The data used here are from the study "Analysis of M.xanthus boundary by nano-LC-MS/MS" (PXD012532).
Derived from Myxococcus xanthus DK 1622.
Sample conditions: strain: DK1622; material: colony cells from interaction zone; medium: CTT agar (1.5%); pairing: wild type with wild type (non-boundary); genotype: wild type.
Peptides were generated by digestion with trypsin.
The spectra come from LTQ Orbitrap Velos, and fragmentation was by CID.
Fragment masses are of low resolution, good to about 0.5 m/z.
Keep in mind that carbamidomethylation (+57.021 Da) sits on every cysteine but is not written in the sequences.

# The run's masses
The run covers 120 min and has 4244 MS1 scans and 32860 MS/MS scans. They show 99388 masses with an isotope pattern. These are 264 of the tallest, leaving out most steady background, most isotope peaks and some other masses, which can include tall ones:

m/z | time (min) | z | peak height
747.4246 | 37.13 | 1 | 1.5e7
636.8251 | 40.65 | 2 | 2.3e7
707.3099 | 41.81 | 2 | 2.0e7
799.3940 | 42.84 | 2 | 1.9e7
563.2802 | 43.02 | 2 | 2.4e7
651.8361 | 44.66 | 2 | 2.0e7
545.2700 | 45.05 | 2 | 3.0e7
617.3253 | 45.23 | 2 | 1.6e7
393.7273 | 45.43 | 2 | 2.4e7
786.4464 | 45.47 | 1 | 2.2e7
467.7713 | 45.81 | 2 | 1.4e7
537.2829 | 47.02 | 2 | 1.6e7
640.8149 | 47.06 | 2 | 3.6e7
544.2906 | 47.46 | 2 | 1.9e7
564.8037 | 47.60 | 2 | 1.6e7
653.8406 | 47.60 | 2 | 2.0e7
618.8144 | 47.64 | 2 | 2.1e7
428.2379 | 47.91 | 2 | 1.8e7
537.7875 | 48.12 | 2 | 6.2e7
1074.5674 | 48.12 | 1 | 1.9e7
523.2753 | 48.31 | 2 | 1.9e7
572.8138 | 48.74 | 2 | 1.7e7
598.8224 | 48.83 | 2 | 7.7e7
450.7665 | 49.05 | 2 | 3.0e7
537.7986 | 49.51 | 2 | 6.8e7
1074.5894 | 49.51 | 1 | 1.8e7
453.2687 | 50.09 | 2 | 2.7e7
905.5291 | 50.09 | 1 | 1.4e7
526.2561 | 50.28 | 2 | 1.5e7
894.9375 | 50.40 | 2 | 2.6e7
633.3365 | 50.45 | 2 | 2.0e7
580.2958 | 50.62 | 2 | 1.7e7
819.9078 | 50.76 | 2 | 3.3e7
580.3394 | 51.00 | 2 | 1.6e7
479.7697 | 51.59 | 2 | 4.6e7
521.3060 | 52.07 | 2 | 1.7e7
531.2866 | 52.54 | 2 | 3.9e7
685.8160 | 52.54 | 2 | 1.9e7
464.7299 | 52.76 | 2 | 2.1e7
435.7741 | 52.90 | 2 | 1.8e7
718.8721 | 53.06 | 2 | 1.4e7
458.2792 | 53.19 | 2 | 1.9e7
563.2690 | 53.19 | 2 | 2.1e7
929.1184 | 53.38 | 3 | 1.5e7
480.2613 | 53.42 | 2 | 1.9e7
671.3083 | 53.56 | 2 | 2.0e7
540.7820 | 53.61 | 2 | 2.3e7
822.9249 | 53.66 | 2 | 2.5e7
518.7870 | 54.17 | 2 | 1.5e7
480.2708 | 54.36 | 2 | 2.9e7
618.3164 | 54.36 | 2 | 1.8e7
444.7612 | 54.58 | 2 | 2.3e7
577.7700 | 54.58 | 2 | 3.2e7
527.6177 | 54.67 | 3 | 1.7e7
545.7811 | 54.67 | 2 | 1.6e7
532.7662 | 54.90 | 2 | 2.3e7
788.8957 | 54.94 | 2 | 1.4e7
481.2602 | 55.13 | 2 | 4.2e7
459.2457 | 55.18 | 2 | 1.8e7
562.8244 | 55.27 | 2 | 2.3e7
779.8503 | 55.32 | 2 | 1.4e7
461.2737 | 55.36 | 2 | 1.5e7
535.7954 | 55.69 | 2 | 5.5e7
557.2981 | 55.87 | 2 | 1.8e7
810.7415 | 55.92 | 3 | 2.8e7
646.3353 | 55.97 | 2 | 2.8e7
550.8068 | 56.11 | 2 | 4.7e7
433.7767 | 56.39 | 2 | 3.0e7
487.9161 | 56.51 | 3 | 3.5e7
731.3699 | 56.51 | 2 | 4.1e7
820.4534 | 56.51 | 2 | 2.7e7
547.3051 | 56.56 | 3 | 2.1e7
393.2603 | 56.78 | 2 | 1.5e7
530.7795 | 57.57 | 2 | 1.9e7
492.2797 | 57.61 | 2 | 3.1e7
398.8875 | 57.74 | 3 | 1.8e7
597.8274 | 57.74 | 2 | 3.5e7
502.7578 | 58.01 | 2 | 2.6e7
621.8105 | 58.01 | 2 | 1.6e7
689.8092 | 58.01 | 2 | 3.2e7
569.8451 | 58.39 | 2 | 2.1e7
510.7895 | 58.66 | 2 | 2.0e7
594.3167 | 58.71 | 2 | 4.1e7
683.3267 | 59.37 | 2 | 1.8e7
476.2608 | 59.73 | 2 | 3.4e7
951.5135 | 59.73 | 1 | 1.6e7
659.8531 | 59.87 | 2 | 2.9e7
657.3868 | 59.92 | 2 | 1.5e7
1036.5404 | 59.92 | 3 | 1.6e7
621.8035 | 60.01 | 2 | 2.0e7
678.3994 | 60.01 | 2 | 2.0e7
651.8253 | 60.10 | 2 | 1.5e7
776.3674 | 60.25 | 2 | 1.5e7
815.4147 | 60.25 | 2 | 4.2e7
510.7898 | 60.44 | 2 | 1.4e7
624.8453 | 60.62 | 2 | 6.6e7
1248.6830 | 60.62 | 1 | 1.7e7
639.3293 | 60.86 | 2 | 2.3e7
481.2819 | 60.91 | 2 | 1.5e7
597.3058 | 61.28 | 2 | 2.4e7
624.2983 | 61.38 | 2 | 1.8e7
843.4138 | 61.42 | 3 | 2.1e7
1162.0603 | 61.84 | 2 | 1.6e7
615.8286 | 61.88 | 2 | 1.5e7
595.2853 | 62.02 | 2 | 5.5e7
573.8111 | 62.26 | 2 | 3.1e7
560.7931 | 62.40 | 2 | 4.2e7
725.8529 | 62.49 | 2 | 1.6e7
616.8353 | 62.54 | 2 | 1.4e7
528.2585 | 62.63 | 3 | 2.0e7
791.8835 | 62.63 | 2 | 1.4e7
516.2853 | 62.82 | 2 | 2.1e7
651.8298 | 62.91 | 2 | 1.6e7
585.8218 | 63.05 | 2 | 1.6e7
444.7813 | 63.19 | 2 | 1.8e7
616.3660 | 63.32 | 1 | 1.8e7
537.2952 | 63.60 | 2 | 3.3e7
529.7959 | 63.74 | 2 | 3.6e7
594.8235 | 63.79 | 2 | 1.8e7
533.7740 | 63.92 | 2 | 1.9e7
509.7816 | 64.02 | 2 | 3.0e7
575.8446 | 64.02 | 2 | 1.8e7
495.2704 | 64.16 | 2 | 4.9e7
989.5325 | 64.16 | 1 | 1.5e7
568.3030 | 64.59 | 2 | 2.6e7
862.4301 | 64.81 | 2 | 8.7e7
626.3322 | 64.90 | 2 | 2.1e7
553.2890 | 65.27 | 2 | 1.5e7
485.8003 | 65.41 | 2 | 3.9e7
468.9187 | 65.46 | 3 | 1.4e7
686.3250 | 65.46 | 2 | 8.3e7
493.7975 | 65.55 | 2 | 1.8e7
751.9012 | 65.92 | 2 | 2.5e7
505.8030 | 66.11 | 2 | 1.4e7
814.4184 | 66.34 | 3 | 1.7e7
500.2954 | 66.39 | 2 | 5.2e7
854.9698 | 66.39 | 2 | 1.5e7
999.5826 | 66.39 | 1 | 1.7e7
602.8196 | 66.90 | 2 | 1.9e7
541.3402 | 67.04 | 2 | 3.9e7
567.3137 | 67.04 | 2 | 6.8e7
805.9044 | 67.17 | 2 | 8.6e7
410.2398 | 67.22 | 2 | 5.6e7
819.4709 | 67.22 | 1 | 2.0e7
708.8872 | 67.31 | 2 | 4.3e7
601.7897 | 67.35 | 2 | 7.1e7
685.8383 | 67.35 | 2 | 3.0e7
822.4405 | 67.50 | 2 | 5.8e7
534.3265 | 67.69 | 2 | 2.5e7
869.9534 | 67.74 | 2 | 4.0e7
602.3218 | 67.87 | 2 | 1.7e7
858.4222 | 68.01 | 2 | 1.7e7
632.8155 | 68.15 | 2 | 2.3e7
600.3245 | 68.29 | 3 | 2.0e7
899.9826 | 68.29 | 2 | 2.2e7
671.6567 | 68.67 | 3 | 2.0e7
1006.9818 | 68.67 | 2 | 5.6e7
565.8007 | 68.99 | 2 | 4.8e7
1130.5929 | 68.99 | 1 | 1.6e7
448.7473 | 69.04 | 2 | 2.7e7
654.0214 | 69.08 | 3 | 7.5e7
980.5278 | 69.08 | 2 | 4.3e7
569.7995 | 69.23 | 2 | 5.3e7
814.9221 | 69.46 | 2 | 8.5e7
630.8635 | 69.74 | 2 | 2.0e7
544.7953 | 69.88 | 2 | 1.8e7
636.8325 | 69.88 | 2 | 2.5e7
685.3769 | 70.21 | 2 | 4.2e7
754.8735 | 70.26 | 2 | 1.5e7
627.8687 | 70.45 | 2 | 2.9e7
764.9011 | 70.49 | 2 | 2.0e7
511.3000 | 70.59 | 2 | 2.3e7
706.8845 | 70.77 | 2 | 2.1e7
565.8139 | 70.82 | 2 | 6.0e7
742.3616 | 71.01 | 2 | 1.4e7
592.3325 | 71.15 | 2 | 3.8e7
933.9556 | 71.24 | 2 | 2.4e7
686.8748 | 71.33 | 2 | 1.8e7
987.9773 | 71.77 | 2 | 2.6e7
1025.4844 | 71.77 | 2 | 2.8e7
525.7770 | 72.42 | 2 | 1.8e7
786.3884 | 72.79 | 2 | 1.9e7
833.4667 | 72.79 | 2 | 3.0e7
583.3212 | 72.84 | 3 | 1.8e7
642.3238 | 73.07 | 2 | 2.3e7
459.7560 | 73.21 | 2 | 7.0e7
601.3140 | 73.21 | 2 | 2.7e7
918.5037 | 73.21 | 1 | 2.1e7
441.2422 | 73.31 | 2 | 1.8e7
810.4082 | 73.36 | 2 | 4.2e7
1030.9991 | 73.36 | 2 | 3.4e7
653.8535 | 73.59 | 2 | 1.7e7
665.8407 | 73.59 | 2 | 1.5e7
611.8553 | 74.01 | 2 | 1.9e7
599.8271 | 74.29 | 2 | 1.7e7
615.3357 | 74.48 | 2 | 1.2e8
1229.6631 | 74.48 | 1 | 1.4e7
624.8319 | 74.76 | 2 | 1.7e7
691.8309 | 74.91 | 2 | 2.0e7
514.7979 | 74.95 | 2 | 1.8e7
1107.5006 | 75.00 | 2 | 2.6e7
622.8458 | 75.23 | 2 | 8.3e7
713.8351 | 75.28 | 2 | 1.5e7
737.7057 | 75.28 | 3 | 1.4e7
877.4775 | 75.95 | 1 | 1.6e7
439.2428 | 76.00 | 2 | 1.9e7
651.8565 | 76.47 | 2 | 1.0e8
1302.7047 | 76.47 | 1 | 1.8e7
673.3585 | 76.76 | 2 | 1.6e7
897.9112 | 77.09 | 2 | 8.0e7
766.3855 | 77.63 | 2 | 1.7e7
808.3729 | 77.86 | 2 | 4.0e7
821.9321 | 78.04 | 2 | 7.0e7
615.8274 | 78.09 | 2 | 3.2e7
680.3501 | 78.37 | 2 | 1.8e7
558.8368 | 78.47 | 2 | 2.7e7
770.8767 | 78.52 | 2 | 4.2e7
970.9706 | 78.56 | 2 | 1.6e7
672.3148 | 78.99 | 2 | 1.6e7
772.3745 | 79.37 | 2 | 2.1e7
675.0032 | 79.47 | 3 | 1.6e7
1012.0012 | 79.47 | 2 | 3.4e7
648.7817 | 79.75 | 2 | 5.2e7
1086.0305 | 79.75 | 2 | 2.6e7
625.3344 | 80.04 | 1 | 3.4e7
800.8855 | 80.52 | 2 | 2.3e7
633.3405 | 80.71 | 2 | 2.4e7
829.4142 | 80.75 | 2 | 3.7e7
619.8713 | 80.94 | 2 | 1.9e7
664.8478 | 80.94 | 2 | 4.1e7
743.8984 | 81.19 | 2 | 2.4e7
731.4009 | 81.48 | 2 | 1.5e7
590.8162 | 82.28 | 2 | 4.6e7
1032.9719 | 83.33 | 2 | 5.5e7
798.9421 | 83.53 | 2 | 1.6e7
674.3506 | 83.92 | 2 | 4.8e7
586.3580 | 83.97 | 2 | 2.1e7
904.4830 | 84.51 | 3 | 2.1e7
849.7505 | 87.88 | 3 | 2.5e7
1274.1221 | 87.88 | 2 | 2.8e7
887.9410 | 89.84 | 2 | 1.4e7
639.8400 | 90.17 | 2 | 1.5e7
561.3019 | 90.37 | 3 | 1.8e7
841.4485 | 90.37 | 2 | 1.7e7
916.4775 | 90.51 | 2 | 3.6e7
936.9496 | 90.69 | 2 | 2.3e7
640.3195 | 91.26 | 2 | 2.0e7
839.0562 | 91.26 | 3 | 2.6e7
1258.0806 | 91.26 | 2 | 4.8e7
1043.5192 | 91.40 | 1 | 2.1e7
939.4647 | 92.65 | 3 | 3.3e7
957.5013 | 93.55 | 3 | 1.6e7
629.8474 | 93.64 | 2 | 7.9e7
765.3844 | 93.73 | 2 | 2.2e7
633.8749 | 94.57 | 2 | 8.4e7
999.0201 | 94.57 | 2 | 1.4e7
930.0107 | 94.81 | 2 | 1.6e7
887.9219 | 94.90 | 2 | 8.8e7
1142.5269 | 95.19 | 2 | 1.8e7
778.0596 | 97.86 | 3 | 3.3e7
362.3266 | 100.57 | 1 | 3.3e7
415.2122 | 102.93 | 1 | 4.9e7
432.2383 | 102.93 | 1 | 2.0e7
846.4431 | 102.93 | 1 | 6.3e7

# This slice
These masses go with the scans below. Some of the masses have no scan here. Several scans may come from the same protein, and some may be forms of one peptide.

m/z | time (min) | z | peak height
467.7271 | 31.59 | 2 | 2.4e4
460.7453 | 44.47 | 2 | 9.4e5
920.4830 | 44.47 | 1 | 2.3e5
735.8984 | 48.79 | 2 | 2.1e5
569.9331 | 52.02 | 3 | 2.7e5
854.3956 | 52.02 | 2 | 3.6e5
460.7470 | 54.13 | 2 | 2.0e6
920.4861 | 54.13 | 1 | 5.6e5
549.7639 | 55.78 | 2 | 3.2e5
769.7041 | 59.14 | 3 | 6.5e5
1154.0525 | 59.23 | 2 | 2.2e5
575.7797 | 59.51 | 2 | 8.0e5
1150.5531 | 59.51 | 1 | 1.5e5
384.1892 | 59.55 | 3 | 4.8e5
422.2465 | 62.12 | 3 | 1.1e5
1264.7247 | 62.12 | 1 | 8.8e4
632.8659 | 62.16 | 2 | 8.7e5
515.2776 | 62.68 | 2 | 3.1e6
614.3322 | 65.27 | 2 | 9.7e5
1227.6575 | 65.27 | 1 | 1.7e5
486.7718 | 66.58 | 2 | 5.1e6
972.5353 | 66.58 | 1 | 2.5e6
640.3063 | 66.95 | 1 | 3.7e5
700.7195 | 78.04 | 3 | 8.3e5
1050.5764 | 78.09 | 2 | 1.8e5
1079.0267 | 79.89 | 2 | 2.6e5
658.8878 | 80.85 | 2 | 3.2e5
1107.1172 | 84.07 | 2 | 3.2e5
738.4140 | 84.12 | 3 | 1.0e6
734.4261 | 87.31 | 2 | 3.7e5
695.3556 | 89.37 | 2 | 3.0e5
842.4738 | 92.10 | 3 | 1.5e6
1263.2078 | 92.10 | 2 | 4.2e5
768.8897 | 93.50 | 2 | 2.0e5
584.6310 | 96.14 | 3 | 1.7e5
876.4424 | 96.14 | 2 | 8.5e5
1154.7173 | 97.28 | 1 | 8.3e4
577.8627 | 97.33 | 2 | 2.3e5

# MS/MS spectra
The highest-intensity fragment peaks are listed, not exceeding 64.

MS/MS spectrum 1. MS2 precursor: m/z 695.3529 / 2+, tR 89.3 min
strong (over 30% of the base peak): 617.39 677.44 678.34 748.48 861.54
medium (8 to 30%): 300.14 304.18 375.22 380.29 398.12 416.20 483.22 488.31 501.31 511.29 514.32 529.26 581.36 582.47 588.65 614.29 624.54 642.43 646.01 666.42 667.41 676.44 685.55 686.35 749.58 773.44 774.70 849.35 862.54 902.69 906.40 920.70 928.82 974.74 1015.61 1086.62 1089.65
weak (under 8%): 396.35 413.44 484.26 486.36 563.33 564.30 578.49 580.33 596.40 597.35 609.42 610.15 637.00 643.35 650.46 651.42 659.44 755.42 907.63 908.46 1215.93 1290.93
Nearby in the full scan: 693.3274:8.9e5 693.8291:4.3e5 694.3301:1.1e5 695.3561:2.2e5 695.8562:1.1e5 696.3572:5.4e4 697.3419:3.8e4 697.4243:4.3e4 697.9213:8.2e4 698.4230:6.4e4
Best candidate: VGGSDILMELAER
How sure: firm
From: Glutaredoxin (MXAN_2024, Q1DAS0)
Annotation: 304.18 y2 | 375.22 y3 | 416.20 b5 | 488.31 y4 | 501.31 a6 | 511.29 b6-H2O | 529.26 b6 | 617.39 y5 | 637.00 y12-H2O^2 | 642.43 b7 | 643.35 b7 13C | 646.01 y12^2 | 748.48 y6 | 749.58 y6 13C | 755.42 b8-H2O | 773.44 b8 | 861.54 y7 | 862.54 y7 13C | 974.74 y8 | 1015.61 b10 | 1086.62 b11 | 1089.65 y9

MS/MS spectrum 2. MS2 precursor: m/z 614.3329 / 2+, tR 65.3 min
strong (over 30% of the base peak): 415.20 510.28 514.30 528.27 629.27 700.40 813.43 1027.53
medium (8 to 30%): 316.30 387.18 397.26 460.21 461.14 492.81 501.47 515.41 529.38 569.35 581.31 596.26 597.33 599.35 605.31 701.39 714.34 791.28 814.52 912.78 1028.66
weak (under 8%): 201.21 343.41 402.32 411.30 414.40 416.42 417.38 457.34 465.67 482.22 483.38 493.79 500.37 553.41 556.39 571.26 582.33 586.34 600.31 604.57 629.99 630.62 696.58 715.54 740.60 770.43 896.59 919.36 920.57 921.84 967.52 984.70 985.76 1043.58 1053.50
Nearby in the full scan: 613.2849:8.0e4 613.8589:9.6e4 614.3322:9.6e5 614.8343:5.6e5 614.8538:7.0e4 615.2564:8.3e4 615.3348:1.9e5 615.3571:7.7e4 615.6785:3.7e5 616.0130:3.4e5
Best candidate: TVDVLADPEIR
How sure: firm
From: Glutaredoxin (MXAN_2024, Q1DAS0)
Annotation: 201.21 b2 | 316.30 b3 | 387.18 a4 | 397.26 b4-H2O | 415.20 b4 | 500.37 a5 | 510.28 b5-H2O | 514.30 y4 | 515.41 y4 13C | 528.27 b5 | 529.38 b5 13C | 581.31 b6-H2O | 582.33 b6-H2O 13C | 599.35 b6 | 600.31 b6 13C | 605.31 prec-H2O^2 | 629.27 y5 | 700.40 y6 | 701.39 y6 13C | 714.34 b7 | 813.43 y7 | 814.52 y7 13C | 1027.53 y9 | 1028.66 y9 13C | 1053.50 b10

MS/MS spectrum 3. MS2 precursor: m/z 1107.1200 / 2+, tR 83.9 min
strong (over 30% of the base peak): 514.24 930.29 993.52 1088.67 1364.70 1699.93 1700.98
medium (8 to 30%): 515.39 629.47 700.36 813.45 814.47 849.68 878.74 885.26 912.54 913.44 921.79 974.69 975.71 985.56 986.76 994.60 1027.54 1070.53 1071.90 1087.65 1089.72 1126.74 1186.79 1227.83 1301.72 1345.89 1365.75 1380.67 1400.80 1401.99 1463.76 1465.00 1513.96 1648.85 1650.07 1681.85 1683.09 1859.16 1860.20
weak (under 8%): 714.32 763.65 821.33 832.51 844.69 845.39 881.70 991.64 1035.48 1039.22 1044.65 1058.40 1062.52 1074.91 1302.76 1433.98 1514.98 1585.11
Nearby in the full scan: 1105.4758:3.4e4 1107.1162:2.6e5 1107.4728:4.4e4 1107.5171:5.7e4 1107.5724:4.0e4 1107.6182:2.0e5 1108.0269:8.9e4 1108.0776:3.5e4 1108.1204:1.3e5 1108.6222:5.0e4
Against scan 2, this peptide measures about 985.57 Da heavier. The peaks in common include that scan's y4, y5, y6, y7 and y9. Shifted by that mass: that scan's b2 to 1186.79 (b11 here), b3 to 1301.72 (b12 here), b4 to 1400.80 (b13 here), b5 to 1513.96 (b14 here), b6 to 1585.11 (b15 here).
Best candidate: LLQPLGQVHTVDVLADPEIR
How sure: firm
From: Glutaredoxin (MXAN_2024, Q1DAS0)
Annotation: 514.24 y4 | 515.39 y4 13C | 629.47 y5 | 700.36 y6 | 813.45 y7 | 832.51 b8-NH3 | 849.68 b8 | 881.70 y16^2 | 912.54 y8 | 913.44 y8 13C | 930.29 y17^2 | 1027.54 y9 | 1070.53 b10-NH3 | 1087.65 b10 | 1126.74 y10 | 1186.79 b11 | 1301.72 b12 | 1302.76 b12 13C | 1364.70 y12 | 1365.75 y12 13C | 1400.80 b13 | 1401.99 b13 13C | 1463.76 y13 | 1513.96 b14 | 1514.98 b14 13C | 1585.11 b15 | 1648.85 y15 | 1681.85 b16-H2O | 1699.93 b16 | 1700.98 b16 13C | 1859.16 y17 | 1860.20 y17 13C

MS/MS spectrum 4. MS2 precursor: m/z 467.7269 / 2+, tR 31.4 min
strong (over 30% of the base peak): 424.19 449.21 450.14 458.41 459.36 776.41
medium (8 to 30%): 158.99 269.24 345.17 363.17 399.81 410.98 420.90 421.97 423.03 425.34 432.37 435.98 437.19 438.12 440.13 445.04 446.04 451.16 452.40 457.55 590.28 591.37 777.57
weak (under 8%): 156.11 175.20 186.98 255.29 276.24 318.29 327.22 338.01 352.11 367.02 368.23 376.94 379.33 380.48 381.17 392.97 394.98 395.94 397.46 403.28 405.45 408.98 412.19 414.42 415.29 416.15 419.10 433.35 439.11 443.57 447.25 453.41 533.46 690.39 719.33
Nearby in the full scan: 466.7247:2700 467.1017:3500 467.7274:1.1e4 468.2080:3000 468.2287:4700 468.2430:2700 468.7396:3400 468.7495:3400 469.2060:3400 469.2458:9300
Best candidate: SAGEGDLGTK
How sure: firm
From: Lysine--tRNA ligase (lysS, Q1D380)
Annotation: 158.99 b2 | 327.22 b4-H2O | 345.17 b4 | 424.19 y9^2 | 458.41 prec-H2O^2 | 590.28 y6 | 591.37 y6 13C | 719.33 y7 | 776.41 y8 | 777.57 y8 13C

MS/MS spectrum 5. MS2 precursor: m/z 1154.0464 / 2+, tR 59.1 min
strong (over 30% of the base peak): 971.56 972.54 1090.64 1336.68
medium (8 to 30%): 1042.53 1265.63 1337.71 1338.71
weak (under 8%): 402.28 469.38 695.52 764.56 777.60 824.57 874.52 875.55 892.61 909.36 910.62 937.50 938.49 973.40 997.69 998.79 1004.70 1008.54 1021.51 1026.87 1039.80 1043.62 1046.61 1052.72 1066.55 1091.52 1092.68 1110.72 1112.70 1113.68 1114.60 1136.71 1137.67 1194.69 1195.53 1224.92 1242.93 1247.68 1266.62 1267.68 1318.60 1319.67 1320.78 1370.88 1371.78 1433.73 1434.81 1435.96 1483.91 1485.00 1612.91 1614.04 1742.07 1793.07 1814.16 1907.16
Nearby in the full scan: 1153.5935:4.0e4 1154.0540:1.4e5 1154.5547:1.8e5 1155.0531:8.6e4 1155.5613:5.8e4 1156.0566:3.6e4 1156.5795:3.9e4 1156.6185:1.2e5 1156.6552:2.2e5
Best candidate: HAAQSAEEIEQAAPPPYDVAGR
How sure: firm
From: Lysine--tRNA ligase (lysS, Q1D380)
Annotation: 402.28 y4 | 695.52 b7 | 824.57 b8 | 874.52 y8 | 875.55 y8 13C | 937.50 b9 | 938.49 b9 13C | 971.56 y9 | 972.54 y9 13C | 1042.53 y10 | 1043.62 y10 13C | 1066.55 b10 | 1113.68 y11 | 1114.60 y11 13C | 1194.69 b11 | 1195.53 b11 13C | 1265.63 b12 | 1266.62 b12 13C | 1319.67 b13-NH3 | 1320.78 b13-NH3 13C | 1336.68 b13 | 1337.71 b13 13C | 1370.88 y13 | 1433.73 b14 | 1434.81 b14 13C | 1483.91 y14 | 1485.00 y14 13C | 1612.91 y15

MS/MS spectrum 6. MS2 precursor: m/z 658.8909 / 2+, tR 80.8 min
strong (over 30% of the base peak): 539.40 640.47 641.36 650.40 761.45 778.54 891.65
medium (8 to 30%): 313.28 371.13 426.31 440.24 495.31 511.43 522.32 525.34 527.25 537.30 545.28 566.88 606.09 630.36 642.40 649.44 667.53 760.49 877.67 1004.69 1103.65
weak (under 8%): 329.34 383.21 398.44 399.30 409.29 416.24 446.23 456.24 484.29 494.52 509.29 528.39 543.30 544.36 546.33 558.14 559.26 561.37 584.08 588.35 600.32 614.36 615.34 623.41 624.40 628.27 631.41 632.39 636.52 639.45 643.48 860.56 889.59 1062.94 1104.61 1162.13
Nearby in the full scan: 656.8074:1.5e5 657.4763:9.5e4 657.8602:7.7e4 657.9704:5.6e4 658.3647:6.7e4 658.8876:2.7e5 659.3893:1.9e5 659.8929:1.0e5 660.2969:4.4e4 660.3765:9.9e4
Best candidate: ALQLLQPLGQVH
How sure: firm
From: Glutaredoxin (MXAN_2024, Q1DAS0)
Annotation: 313.28 b3 | 383.21 y3 | 398.44 a4 | 409.29 b4-NH3 | 426.31 b4 | 440.24 y4 | 511.43 a5 | 522.32 b5-NH3 | 539.40 b5 | 566.88 y10^2 | 623.41 y11^2 | 649.44 b6-H2O | 650.40 y6 | 667.53 b6 | 760.49 y7-H2O | 761.45 y7-NH3 | 778.54 y7 | 860.56 b8-NH3 | 877.67 b8 | 891.65 y8 | 1004.69 y9

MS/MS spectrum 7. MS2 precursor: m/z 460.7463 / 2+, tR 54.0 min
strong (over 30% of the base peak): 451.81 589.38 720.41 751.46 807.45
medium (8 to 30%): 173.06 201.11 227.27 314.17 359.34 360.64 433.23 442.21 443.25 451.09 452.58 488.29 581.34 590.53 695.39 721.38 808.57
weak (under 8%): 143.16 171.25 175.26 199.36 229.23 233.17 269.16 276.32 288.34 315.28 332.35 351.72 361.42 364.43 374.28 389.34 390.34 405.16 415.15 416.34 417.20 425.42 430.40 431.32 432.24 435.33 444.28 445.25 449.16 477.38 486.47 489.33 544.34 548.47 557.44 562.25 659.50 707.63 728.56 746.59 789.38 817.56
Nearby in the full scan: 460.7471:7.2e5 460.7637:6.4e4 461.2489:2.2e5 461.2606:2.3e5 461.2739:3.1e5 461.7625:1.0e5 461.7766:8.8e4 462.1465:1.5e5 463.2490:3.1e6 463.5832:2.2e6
Best candidate: ISMTEAIR
How sure: firm
From: Lysine--tRNA ligase (lysS, Q1D380)
Annotation: 173.06 a2 | 175.26 y1 | 201.11 b2 | 288.34 y2 | 314.17 b3-H2O | 359.34 y3 | 360.64 y6^2 | 415.15 b4-H2O | 433.23 b4 | 451.81 prec-H2O^2 | 488.29 y4 | 489.33 y4 13C | 544.34 b5-H2O | 562.25 b5 | 589.38 y5 | 590.53 y5 13C | 720.41 y6 | 721.38 y6 13C | 789.38 y7-H2O | 807.45 y7 | 808.57 y7 13C

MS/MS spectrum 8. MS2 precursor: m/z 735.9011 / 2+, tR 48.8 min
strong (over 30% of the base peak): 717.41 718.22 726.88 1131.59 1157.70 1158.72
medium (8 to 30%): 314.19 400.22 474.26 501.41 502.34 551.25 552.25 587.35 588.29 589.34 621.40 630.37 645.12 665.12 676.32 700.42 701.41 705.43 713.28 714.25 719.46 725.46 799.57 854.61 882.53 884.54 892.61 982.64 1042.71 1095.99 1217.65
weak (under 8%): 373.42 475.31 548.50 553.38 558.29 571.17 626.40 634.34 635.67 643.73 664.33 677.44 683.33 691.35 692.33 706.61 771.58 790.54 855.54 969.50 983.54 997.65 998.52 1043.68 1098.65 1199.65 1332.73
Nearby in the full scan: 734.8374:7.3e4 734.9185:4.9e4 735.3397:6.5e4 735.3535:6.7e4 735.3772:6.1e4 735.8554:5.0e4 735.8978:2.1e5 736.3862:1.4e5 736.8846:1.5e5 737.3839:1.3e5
Best candidate: unidentified

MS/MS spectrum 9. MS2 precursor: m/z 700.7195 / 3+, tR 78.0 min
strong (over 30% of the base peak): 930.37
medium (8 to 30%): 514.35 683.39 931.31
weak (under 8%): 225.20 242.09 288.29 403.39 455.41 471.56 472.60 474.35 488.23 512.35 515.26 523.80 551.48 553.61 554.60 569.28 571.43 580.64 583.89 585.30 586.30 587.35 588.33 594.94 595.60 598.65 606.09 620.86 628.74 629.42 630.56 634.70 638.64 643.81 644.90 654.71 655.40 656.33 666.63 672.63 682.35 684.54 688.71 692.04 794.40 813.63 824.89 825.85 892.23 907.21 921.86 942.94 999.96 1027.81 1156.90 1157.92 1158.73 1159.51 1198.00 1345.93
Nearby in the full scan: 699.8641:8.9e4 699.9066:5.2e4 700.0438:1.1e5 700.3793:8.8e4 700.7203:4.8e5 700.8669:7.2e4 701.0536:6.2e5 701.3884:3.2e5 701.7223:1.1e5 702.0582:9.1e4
Compared with scan 3, the neutral mass is about 113.09 Da lighter. Shared peaks include scan 3's y4, y5, y7, y9 and y17^2. Shifted by that mass, divided by the ion's charge: that scan's y16^2 to 824.89 (y15^2 here).
Best candidate: LQPLGQVHTVDVLADPEIR
How sure: firm
From: Glutaredoxin (MXAN_2024, Q1DAS0)
Annotation: 225.20 b2-NH3 | 242.09 b2 | 514.35 y4 | 515.26 y4 13C | 629.42 y5 | 682.35 y6-H2O | 692.04 b13-H2O^2 | 794.40 b15^2 | 813.63 y7 | 824.89 y15^2 | 930.37 y17^2 | 1027.81 y9

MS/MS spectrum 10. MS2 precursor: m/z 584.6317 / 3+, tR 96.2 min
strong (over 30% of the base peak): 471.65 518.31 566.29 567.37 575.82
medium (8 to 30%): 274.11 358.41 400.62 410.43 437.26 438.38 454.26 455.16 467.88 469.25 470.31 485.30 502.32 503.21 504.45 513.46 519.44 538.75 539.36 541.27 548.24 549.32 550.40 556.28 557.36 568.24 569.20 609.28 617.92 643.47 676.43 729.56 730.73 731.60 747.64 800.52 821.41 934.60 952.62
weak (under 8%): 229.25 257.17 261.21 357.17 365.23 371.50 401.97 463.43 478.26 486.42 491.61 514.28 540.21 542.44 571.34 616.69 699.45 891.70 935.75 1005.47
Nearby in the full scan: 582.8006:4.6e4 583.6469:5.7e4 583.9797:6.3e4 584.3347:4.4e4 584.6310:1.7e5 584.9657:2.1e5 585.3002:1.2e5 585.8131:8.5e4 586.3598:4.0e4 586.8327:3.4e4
Best candidate: LCDLGDFLAATGPVFR
How sure: firm
From: Lysine--tRNA ligase (lysS, Q1D380)
Annotation: 274.11 b2 | 467.88 b8^2 | 502.32 b4 | 503.21 b9^2 | 518.31 y4 | 519.44 y4 13C | 538.75 b10^2 | 541.27 b5-H2O | 542.44 b5-H2O 13C | 557.36 y5-H2O | 617.92 b12^2 | 676.43 y6 | 747.64 y7 | 821.41 b7 | 934.60 b8 | 935.75 b8 13C | 1005.47 b9

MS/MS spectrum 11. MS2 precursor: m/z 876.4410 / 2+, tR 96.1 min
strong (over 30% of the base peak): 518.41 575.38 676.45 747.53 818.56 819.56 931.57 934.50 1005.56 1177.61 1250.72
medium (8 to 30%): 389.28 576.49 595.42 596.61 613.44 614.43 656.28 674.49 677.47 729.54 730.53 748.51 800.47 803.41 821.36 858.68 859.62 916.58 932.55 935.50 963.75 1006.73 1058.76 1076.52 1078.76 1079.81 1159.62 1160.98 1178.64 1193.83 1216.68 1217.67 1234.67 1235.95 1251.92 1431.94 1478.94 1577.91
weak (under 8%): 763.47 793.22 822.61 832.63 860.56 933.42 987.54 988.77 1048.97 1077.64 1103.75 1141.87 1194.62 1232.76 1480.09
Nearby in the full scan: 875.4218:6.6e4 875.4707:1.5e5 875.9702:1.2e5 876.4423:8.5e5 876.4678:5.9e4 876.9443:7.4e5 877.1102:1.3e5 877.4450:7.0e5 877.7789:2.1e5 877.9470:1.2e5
The same neutral mass as scan 10, at another charge and at about the same time. The peaks in common include scan 10's b7, b8, b9, y4, y6 and y7.
Best candidate: LCDLGDFLAATGPVFR
How sure: firm
From: Lysine--tRNA ligase (lysS, Q1D380)
Annotation: 389.28 b3 | 518.41 y4 | 575.38 y5 | 576.49 y5 13C | 656.28 b6-H2O | 674.49 b6 | 676.45 y6 | 677.47 y6 13C | 729.54 y7-H2O | 730.53 y7-NH3 | 747.53 y7 | 748.51 y7 13C | 800.47 y8-H2O | 803.41 b7-H2O | 818.56 y8 | 819.56 y8 13C | 821.36 b7 | 916.58 b8-H2O | 931.57 y9 | 932.55 y9 13C | 934.50 b8 | 935.50 b8 13C | 987.54 b9-H2O | 1005.56 b9 | 1006.73 b9 13C | 1076.52 b10 | 1077.64 b10 13C | 1078.76 y10 | 1079.81 y10 13C | 1159.62 b11-H2O | 1177.61 b11 | 1178.64 b11 13C | 1193.83 y11 | 1216.68 b12-H2O | 1217.67 b12-H2O 13C | 1232.76 y12-H2O | 1234.67 b12 | 1250.72 y12 | 1251.92 y12 13C | 1478.94 y14 | 1480.09 y14 13C | 1577.91 b15

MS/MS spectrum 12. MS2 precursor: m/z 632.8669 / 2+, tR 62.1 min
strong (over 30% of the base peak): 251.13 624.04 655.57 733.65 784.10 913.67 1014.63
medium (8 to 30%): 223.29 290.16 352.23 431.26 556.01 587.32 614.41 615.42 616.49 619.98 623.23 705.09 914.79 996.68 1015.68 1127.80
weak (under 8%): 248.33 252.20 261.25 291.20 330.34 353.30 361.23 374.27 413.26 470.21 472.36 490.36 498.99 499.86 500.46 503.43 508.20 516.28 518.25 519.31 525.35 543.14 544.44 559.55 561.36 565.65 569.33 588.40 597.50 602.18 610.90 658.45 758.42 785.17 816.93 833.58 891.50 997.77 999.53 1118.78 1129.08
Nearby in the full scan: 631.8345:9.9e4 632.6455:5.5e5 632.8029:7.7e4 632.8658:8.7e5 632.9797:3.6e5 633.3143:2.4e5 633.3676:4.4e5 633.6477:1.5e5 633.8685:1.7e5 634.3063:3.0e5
Best candidate: HLTPTVLELGGK
How sure: firm
From: Aldehyde dehydrogenase (MXAN_6986, Q1CWX3)
Annotation: 223.29 a2 | 251.13 b2 | 261.25 y3 | 352.23 b3 | 353.30 b3 13C | 374.27 y4 | 431.26 b4-H2O | 503.43 y5 | 624.04 prec-H2O^2 | 891.50 b8 | 913.67 y9 | 914.79 y9 13C | 996.68 y10-H2O | 997.77 y10-H2O 13C | 1014.63 y10 | 1015.68 y10 13C | 1118.78 b11 | 1127.80 y11

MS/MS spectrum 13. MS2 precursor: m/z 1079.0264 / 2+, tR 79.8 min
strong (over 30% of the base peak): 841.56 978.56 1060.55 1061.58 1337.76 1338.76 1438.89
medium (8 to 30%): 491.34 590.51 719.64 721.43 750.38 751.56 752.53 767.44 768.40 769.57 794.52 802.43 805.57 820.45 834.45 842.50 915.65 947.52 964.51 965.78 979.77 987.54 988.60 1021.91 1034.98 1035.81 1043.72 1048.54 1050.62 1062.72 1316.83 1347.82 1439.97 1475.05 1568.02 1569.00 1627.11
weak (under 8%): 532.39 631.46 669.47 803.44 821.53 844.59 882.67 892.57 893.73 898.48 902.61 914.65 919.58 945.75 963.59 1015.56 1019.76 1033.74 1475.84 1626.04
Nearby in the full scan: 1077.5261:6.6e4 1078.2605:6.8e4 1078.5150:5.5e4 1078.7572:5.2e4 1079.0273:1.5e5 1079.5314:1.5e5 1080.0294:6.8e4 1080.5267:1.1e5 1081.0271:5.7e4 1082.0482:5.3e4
Best candidate: DFVEVETPMMHPLVSGAAAR
How sure: firm
From: Lysine--tRNA ligase (lysS, Q1D380)
Annotation: 491.34 b4 | 532.39 y6 | 590.51 b5 | 631.46 y7 | 669.47 y13^2 | 802.43 b7-H2O | 820.45 b7 | 821.53 b7 13C | 841.56 y9 | 842.50 y9 13C | 898.48 y17^2 | 978.56 y10 | 1021.91 y19^2 | 1048.54 b9 | 1316.83 b11 | 1337.76 y13 | 1338.76 y13 13C | 1438.89 y14 | 1439.97 y14 13C | 1568.02 y15 | 1569.00 y15 13C | 1626.04 b14

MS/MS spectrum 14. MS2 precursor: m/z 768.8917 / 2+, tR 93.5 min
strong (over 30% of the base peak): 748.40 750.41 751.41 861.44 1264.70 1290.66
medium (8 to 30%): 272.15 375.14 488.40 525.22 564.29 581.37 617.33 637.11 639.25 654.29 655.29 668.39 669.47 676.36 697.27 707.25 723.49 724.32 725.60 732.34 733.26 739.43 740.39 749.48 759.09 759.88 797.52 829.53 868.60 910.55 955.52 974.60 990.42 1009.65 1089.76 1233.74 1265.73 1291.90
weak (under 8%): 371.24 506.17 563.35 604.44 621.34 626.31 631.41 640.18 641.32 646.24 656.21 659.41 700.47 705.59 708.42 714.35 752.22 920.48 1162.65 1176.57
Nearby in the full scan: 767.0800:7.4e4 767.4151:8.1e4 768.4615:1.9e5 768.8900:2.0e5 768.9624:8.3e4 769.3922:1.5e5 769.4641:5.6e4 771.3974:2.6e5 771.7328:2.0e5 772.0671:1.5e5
Against scan 1, this peptide measures about 147.08 Da heavier. The peaks in common include scan 1's y3, y4, y5, y6, y7 and y8. Shifted by that mass: that scan's b5 to 563.35 (b6 here), b6 to 676.36 (b7 here), b8 to 920.48 (b9 here), b10 to 1162.65 (b11 here).
Best candidate: FVGGSDILMELAER
How sure: firm
From: Glutaredoxin (MXAN_2024, Q1DAS0)
Annotation: 375.14 y3 | 488.40 y4 | 563.35 b6 | 617.33 y5 | 676.36 b7 | 748.40 y6 | 749.48 y6 13C | 759.88 prec-H2O^2 | 861.44 y7 | 920.48 b9 | 974.60 y8 | 1162.65 b11 | 1176.57 y10 | 1233.74 y11 or b12 | 1290.66 y12

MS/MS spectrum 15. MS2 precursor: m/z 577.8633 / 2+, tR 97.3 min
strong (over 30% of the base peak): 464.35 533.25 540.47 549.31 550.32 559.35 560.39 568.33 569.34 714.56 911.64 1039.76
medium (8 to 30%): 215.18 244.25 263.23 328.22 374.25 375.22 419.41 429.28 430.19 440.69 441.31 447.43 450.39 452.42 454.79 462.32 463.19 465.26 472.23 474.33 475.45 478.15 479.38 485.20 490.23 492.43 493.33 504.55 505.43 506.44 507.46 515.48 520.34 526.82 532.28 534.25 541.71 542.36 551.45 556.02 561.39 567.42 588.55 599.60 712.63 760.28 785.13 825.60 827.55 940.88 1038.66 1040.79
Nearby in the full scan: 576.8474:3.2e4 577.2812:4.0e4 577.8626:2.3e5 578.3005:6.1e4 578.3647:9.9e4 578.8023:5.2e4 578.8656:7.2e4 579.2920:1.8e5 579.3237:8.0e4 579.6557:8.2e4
Best candidate: DVILFPLLKP
How sure: good
From: Lysine--tRNA ligase (lysS, Q1D380)
Annotation: 215.18 b2 | 244.25 y2 | 328.22 b3 | 441.31 b4 | 452.42 y4-H2O | 567.42 y5 | 588.55 b5 | 714.56 y6 | 827.55 y7 | 911.64 b8 | 1039.76 y9 | 1040.79 y9 13C

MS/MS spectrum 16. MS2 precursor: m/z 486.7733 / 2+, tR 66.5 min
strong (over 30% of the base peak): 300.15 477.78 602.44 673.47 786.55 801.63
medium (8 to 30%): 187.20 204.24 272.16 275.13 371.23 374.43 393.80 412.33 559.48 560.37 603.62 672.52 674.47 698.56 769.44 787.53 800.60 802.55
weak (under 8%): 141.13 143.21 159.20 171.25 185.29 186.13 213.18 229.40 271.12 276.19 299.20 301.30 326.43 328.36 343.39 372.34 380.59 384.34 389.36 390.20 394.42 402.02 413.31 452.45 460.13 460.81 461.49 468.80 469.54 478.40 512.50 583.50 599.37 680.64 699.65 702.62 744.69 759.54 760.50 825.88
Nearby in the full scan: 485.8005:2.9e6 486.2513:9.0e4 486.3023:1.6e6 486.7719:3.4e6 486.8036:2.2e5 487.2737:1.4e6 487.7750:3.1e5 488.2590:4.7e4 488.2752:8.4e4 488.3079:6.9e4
Best candidate: GELADLVAGK
How sure: firm
From: Glutaredoxin (MXAN_2024, Q1DAS0)
Annotation: 159.20 a2 | 187.20 b2 or y2-NH3 | 204.24 y2 | 272.16 a3 | 275.13 y3 | 300.15 b3 | 371.23 b4 | 372.34 b4 13C | 374.43 y4 | 393.80 y8^2 | 477.78 prec-H2O^2 | 599.37 b6 | 602.44 y6 | 603.62 y6 13C | 673.47 y7 | 674.47 y7 13C | 698.56 b7 | 699.65 b7 13C | 769.44 b8 | 786.55 y8 | 787.53 y8 13C

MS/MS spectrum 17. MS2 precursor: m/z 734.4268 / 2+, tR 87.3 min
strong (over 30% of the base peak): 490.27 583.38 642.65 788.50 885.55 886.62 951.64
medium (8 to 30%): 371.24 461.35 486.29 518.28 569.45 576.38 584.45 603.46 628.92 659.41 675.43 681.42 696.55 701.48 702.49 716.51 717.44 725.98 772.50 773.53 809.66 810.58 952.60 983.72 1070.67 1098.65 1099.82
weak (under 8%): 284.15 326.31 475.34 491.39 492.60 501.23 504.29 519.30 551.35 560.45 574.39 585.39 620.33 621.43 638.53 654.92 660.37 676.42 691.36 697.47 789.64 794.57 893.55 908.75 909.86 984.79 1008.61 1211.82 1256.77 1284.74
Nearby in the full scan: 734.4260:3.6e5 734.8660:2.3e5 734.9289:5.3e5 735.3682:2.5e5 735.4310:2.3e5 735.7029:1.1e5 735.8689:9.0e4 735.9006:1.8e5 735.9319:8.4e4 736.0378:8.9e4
Best candidate: IAPDYVLIPPELK
How sure: firm
From: Aldehyde dehydrogenase (MXAN_6986, Q1CWX3)
Annotation: 371.24 y3-H2O | 486.29 y4 | 560.45 b5 | 583.38 y5 | 584.45 y5 13C | 642.65 y11^2 | 659.41 b6 | 660.37 b6 13C | 696.55 y6 | 697.47 y6 13C | 772.50 b7 | 809.66 y7 | 885.55 b8 | 886.62 b8 13C | 908.75 y8 | 909.86 y8 13C

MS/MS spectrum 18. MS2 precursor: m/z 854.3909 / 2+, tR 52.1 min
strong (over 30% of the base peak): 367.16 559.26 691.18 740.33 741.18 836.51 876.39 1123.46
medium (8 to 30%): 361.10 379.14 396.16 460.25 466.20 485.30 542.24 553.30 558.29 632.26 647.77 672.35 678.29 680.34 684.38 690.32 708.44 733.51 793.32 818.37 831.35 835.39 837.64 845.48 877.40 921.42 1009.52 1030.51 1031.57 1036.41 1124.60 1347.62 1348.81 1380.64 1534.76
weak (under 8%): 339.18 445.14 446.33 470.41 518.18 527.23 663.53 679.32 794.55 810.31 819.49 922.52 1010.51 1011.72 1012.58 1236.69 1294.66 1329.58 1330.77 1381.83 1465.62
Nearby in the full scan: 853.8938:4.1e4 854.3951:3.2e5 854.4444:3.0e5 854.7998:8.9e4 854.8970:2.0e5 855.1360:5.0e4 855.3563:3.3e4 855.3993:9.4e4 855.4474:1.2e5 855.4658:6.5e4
Best candidate: EVVSGLSDKDMADADR
How sure: firm
From: Lysine--tRNA ligase (lysS, Q1D380)
Annotation: 361.10 y3 | 553.30 y10-H2O^2 | 647.77 y12^2 | 672.35 b7 | 678.29 y6 | 679.32 y6 13C | 691.18 y13^2 | 740.33 y14^2 | 793.32 y7 | 845.48 prec-H2O^2 | 921.42 y8 | 922.52 y8 13C | 1030.51 b10 | 1031.57 b10 13C | 1036.41 y9 | 1123.46 y10 | 1124.60 y10 13C | 1236.69 y11 | 1329.58 b13-H2O | 1347.62 b13 | 1348.81 b13 13C | 1380.64 y13 | 1381.83 y13 13C

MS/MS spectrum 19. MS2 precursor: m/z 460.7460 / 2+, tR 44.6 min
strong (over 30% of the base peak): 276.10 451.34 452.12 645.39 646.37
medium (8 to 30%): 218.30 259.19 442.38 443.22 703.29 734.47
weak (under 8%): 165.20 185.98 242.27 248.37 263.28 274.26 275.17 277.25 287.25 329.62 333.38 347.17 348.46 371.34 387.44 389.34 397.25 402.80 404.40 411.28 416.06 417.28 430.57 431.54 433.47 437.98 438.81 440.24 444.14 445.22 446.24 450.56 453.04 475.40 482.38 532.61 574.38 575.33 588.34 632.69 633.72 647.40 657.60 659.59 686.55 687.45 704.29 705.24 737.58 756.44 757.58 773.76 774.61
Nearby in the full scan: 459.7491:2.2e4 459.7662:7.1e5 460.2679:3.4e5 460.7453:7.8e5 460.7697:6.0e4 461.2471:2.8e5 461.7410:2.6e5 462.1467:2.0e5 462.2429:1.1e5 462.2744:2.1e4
Best candidate: FQAQLDAK
How sure: firm
From: Lysine--tRNA ligase (lysS, Q1D380)
Annotation: 218.30 y2 | 259.19 b2-NH3 | 276.10 b2 | 333.38 y3 | 347.17 b3 | 446.24 y4 | 451.34 prec-H2O^2 | 475.40 b4 | 574.38 y5 | 575.33 y5 13C | 588.34 b5 | 645.39 y6 | 646.37 y6 13C | 703.29 b6 | 704.29 b6 13C

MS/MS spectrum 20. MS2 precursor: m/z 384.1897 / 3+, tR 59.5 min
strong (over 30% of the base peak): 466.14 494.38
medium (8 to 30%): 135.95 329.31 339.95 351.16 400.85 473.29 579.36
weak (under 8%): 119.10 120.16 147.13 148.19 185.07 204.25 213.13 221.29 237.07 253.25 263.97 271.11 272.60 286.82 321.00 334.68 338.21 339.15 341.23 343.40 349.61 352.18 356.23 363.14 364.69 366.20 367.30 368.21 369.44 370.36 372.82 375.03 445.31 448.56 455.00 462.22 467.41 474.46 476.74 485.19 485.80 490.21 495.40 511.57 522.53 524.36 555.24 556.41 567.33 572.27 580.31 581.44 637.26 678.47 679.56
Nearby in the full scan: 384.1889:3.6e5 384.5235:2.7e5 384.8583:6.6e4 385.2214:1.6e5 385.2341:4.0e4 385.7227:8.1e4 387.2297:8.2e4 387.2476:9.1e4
Best candidate: YGDHVLDFGK
How sure: firm
From: Lysine--tRNA ligase (lysS, Q1D380)
Annotation: 135.95 immonium Y | 147.13 y1 | 204.25 y2 | 339.95 y6^2 | 351.16 y3 | 352.18 y3 13C | 400.85 b7^2 | 466.14 y4 or y8^2 | 473.29 b4 | 494.38 y9^2 | 572.27 b5 | 579.36 y5 | 580.31 y5 13C | 678.47 y6 | 679.56 y6 13C

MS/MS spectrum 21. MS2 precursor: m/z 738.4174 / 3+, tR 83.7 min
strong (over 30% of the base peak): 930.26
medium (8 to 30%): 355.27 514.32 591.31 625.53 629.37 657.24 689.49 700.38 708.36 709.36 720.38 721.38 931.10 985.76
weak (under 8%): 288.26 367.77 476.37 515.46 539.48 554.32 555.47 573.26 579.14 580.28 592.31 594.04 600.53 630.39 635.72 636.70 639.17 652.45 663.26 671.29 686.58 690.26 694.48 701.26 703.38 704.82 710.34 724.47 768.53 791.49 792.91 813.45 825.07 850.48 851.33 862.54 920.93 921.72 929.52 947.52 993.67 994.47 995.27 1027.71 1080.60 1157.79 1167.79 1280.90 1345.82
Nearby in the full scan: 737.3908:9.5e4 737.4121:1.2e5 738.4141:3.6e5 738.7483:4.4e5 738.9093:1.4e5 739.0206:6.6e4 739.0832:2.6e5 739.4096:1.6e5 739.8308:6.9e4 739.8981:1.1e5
Same neutral mass as scan 3, in a different charge state and at about the same time. The peaks in common include that scan's y4, y5, y6, y7, y9 and y17^2.
Best candidate: LLQPLGQVHTVDVLADPEIR
How sure: good
From: Glutaredoxin (MXAN_2024, Q1DAS0)
Annotation: 288.26 y2 | 355.27 b3 | 514.32 y4 | 515.46 y4 13C | 594.04 b11^2 | 629.37 y5 | 630.39 y5 13C | 657.24 y18-H2O^3 | 700.38 y6 | 701.26 y6 13C | 792.91 b15^2 | 813.45 y7 | 825.07 y15^2 | 850.48 b16^2 | 930.26 y17^2 | 985.76 y18-NH3^2 | 1027.71 y9

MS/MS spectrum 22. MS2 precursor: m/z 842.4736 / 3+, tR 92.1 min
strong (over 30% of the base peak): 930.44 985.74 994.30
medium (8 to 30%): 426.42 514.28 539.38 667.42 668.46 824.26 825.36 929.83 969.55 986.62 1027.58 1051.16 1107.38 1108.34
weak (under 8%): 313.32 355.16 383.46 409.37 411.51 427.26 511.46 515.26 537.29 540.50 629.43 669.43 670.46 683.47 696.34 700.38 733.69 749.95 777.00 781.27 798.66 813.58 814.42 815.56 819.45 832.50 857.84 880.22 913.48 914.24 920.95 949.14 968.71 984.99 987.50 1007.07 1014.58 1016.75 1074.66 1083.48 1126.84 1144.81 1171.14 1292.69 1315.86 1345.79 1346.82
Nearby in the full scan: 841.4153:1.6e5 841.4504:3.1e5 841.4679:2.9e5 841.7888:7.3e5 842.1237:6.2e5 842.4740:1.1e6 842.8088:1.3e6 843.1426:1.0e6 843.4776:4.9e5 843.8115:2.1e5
Compared with scan 21, this peptide measures about 312.17 Da heavier. Shared peaks include that scan's y4, y5, y7, y9, y15^2 and y17^2. Shifted by that mass, divided by the ion's charge: that scan's b3 to 667.42 (b6 here), b11^2 to 749.95 (b14^2 here), b15^2 to 949.14 (b18^2 here).
Best candidate: ALQLLQPLGQVHTVDVLADPEIR
How sure: firm
From: Glutaredoxin (MXAN_2024, Q1DAS0)
Annotation: 313.32 b3 | 426.42 b4 | 514.28 y4 | 515.26 y4 13C | 539.38 b5 | 540.50 b5 13C | 629.43 y5 | 667.42 b6 | 668.46 b6 13C | 749.95 b14^2 | 813.58 y7 | 825.36 y15^2 | 913.48 b17^2 | 930.44 y17^2 | 949.14 b18^2 | 994.30 y18^2 | 1027.58 y9 | 1107.38 y20^2 | 1171.14 y21^2

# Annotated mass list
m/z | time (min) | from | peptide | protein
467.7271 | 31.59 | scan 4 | SAGEGDLGTK | lysS
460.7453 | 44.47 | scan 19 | FQAQLDAK | lysS
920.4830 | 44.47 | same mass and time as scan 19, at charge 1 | FQAQLDAK | lysS
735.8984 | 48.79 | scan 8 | unknown | -
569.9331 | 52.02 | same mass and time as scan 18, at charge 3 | EVVSGLSDKDMADADR | lysS
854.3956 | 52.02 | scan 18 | EVVSGLSDKDMADADR | lysS
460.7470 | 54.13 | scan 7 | ISMTEAIR | lysS
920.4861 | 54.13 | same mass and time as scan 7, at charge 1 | ISMTEAIR | lysS
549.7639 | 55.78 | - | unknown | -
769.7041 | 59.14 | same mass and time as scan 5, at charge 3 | HAAQSAEEIEQAAPPPYDVAGR | lysS
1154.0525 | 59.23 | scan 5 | HAAQSAEEIEQAAPPPYDVAGR | lysS
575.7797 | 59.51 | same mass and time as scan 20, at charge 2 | YGDHVLDFGK | lysS
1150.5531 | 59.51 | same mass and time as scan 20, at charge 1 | YGDHVLDFGK | lysS
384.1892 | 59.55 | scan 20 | YGDHVLDFGK | lysS
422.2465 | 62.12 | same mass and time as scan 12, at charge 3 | HLTPTVLELGGK | Aldehyde dehydrogenase (Q1CWX3)
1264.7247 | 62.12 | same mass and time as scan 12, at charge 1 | HLTPTVLELGGK | Aldehyde dehydrogenase (Q1CWX3)
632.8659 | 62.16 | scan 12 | HLTPTVLELGGK | Aldehyde dehydrogenase (Q1CWX3)
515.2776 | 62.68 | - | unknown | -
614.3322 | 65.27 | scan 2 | TVDVLADPEIR | Glutaredoxin (Q1DAS0)
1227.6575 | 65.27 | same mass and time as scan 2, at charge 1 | TVDVLADPEIR | Glutaredoxin (Q1DAS0)
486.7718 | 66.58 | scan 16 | GELADLVAGK | Glutaredoxin (Q1DAS0)
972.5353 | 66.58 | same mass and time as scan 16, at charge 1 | GELADLVAGK | Glutaredoxin (Q1DAS0)
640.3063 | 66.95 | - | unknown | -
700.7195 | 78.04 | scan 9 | LQPLGQVHTVDVLADPEIR | Glutaredoxin (Q1DAS0)
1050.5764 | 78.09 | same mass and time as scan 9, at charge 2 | LQPLGQVHTVDVLADPEIR | Glutaredoxin (Q1DAS0)
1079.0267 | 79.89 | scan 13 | DFVEVETPMMHPLVSGAAAR | lysS
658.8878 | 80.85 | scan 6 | ALQLLQPLGQVH | Glutaredoxin (Q1DAS0)
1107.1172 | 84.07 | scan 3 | LLQPLGQVHTVDVLADPEIR | Glutaredoxin (Q1DAS0)
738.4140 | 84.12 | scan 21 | LLQPLGQVHTVDVLADPEIR | Glutaredoxin (Q1DAS0)
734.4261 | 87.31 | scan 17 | IAPDYVLIPPELK | Aldehyde dehydrogenase (Q1CWX3)
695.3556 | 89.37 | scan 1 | VGGSDILMELAER | Glutaredoxin (Q1DAS0)
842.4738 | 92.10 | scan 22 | ALQLLQPLGQVHTVDVLADPEIR | Glutaredoxin (Q1DAS0)
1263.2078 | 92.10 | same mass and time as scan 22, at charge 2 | ALQLLQPLGQVHTVDVLADPEIR | Glutaredoxin (Q1DAS0)
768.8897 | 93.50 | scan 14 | FVGGSDILMELAER | Glutaredoxin (Q1DAS0)
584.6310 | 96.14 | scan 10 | LCDLGDFLAATGPVFR | lysS
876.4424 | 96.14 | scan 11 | LCDLGDFLAATGPVFR | lysS
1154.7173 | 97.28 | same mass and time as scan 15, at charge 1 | DVILFPLLKP | lysS
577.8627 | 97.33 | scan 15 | DVILFPLLKP | lysS

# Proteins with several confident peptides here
- Scans 1, 2, 3, 6, 9, 14, 16, 21 and 22: 8 peptides of Glutaredoxin (MXAN_2024, Q1DAS0). These scans cover residues 37-59 and 80-103 of its 106 residues.
- Scans 4, 5, 7, 10, 11, 13, 15, 18, 19 and 20: 9 peptides of Lysine--tRNA ligase (lysS, Q1D380). These scans cover residues 11-20, 60-81, 121-136, 208-227, 319-328, 333-356, 451-458 and 505-514 of its 517 residues.
- Scans 12 and 17: 2 peptides of Aldehyde dehydrogenase (MXAN_6986, Q1CWX3). These scans cover residues 216-227 and 258-270 of its 468 residues.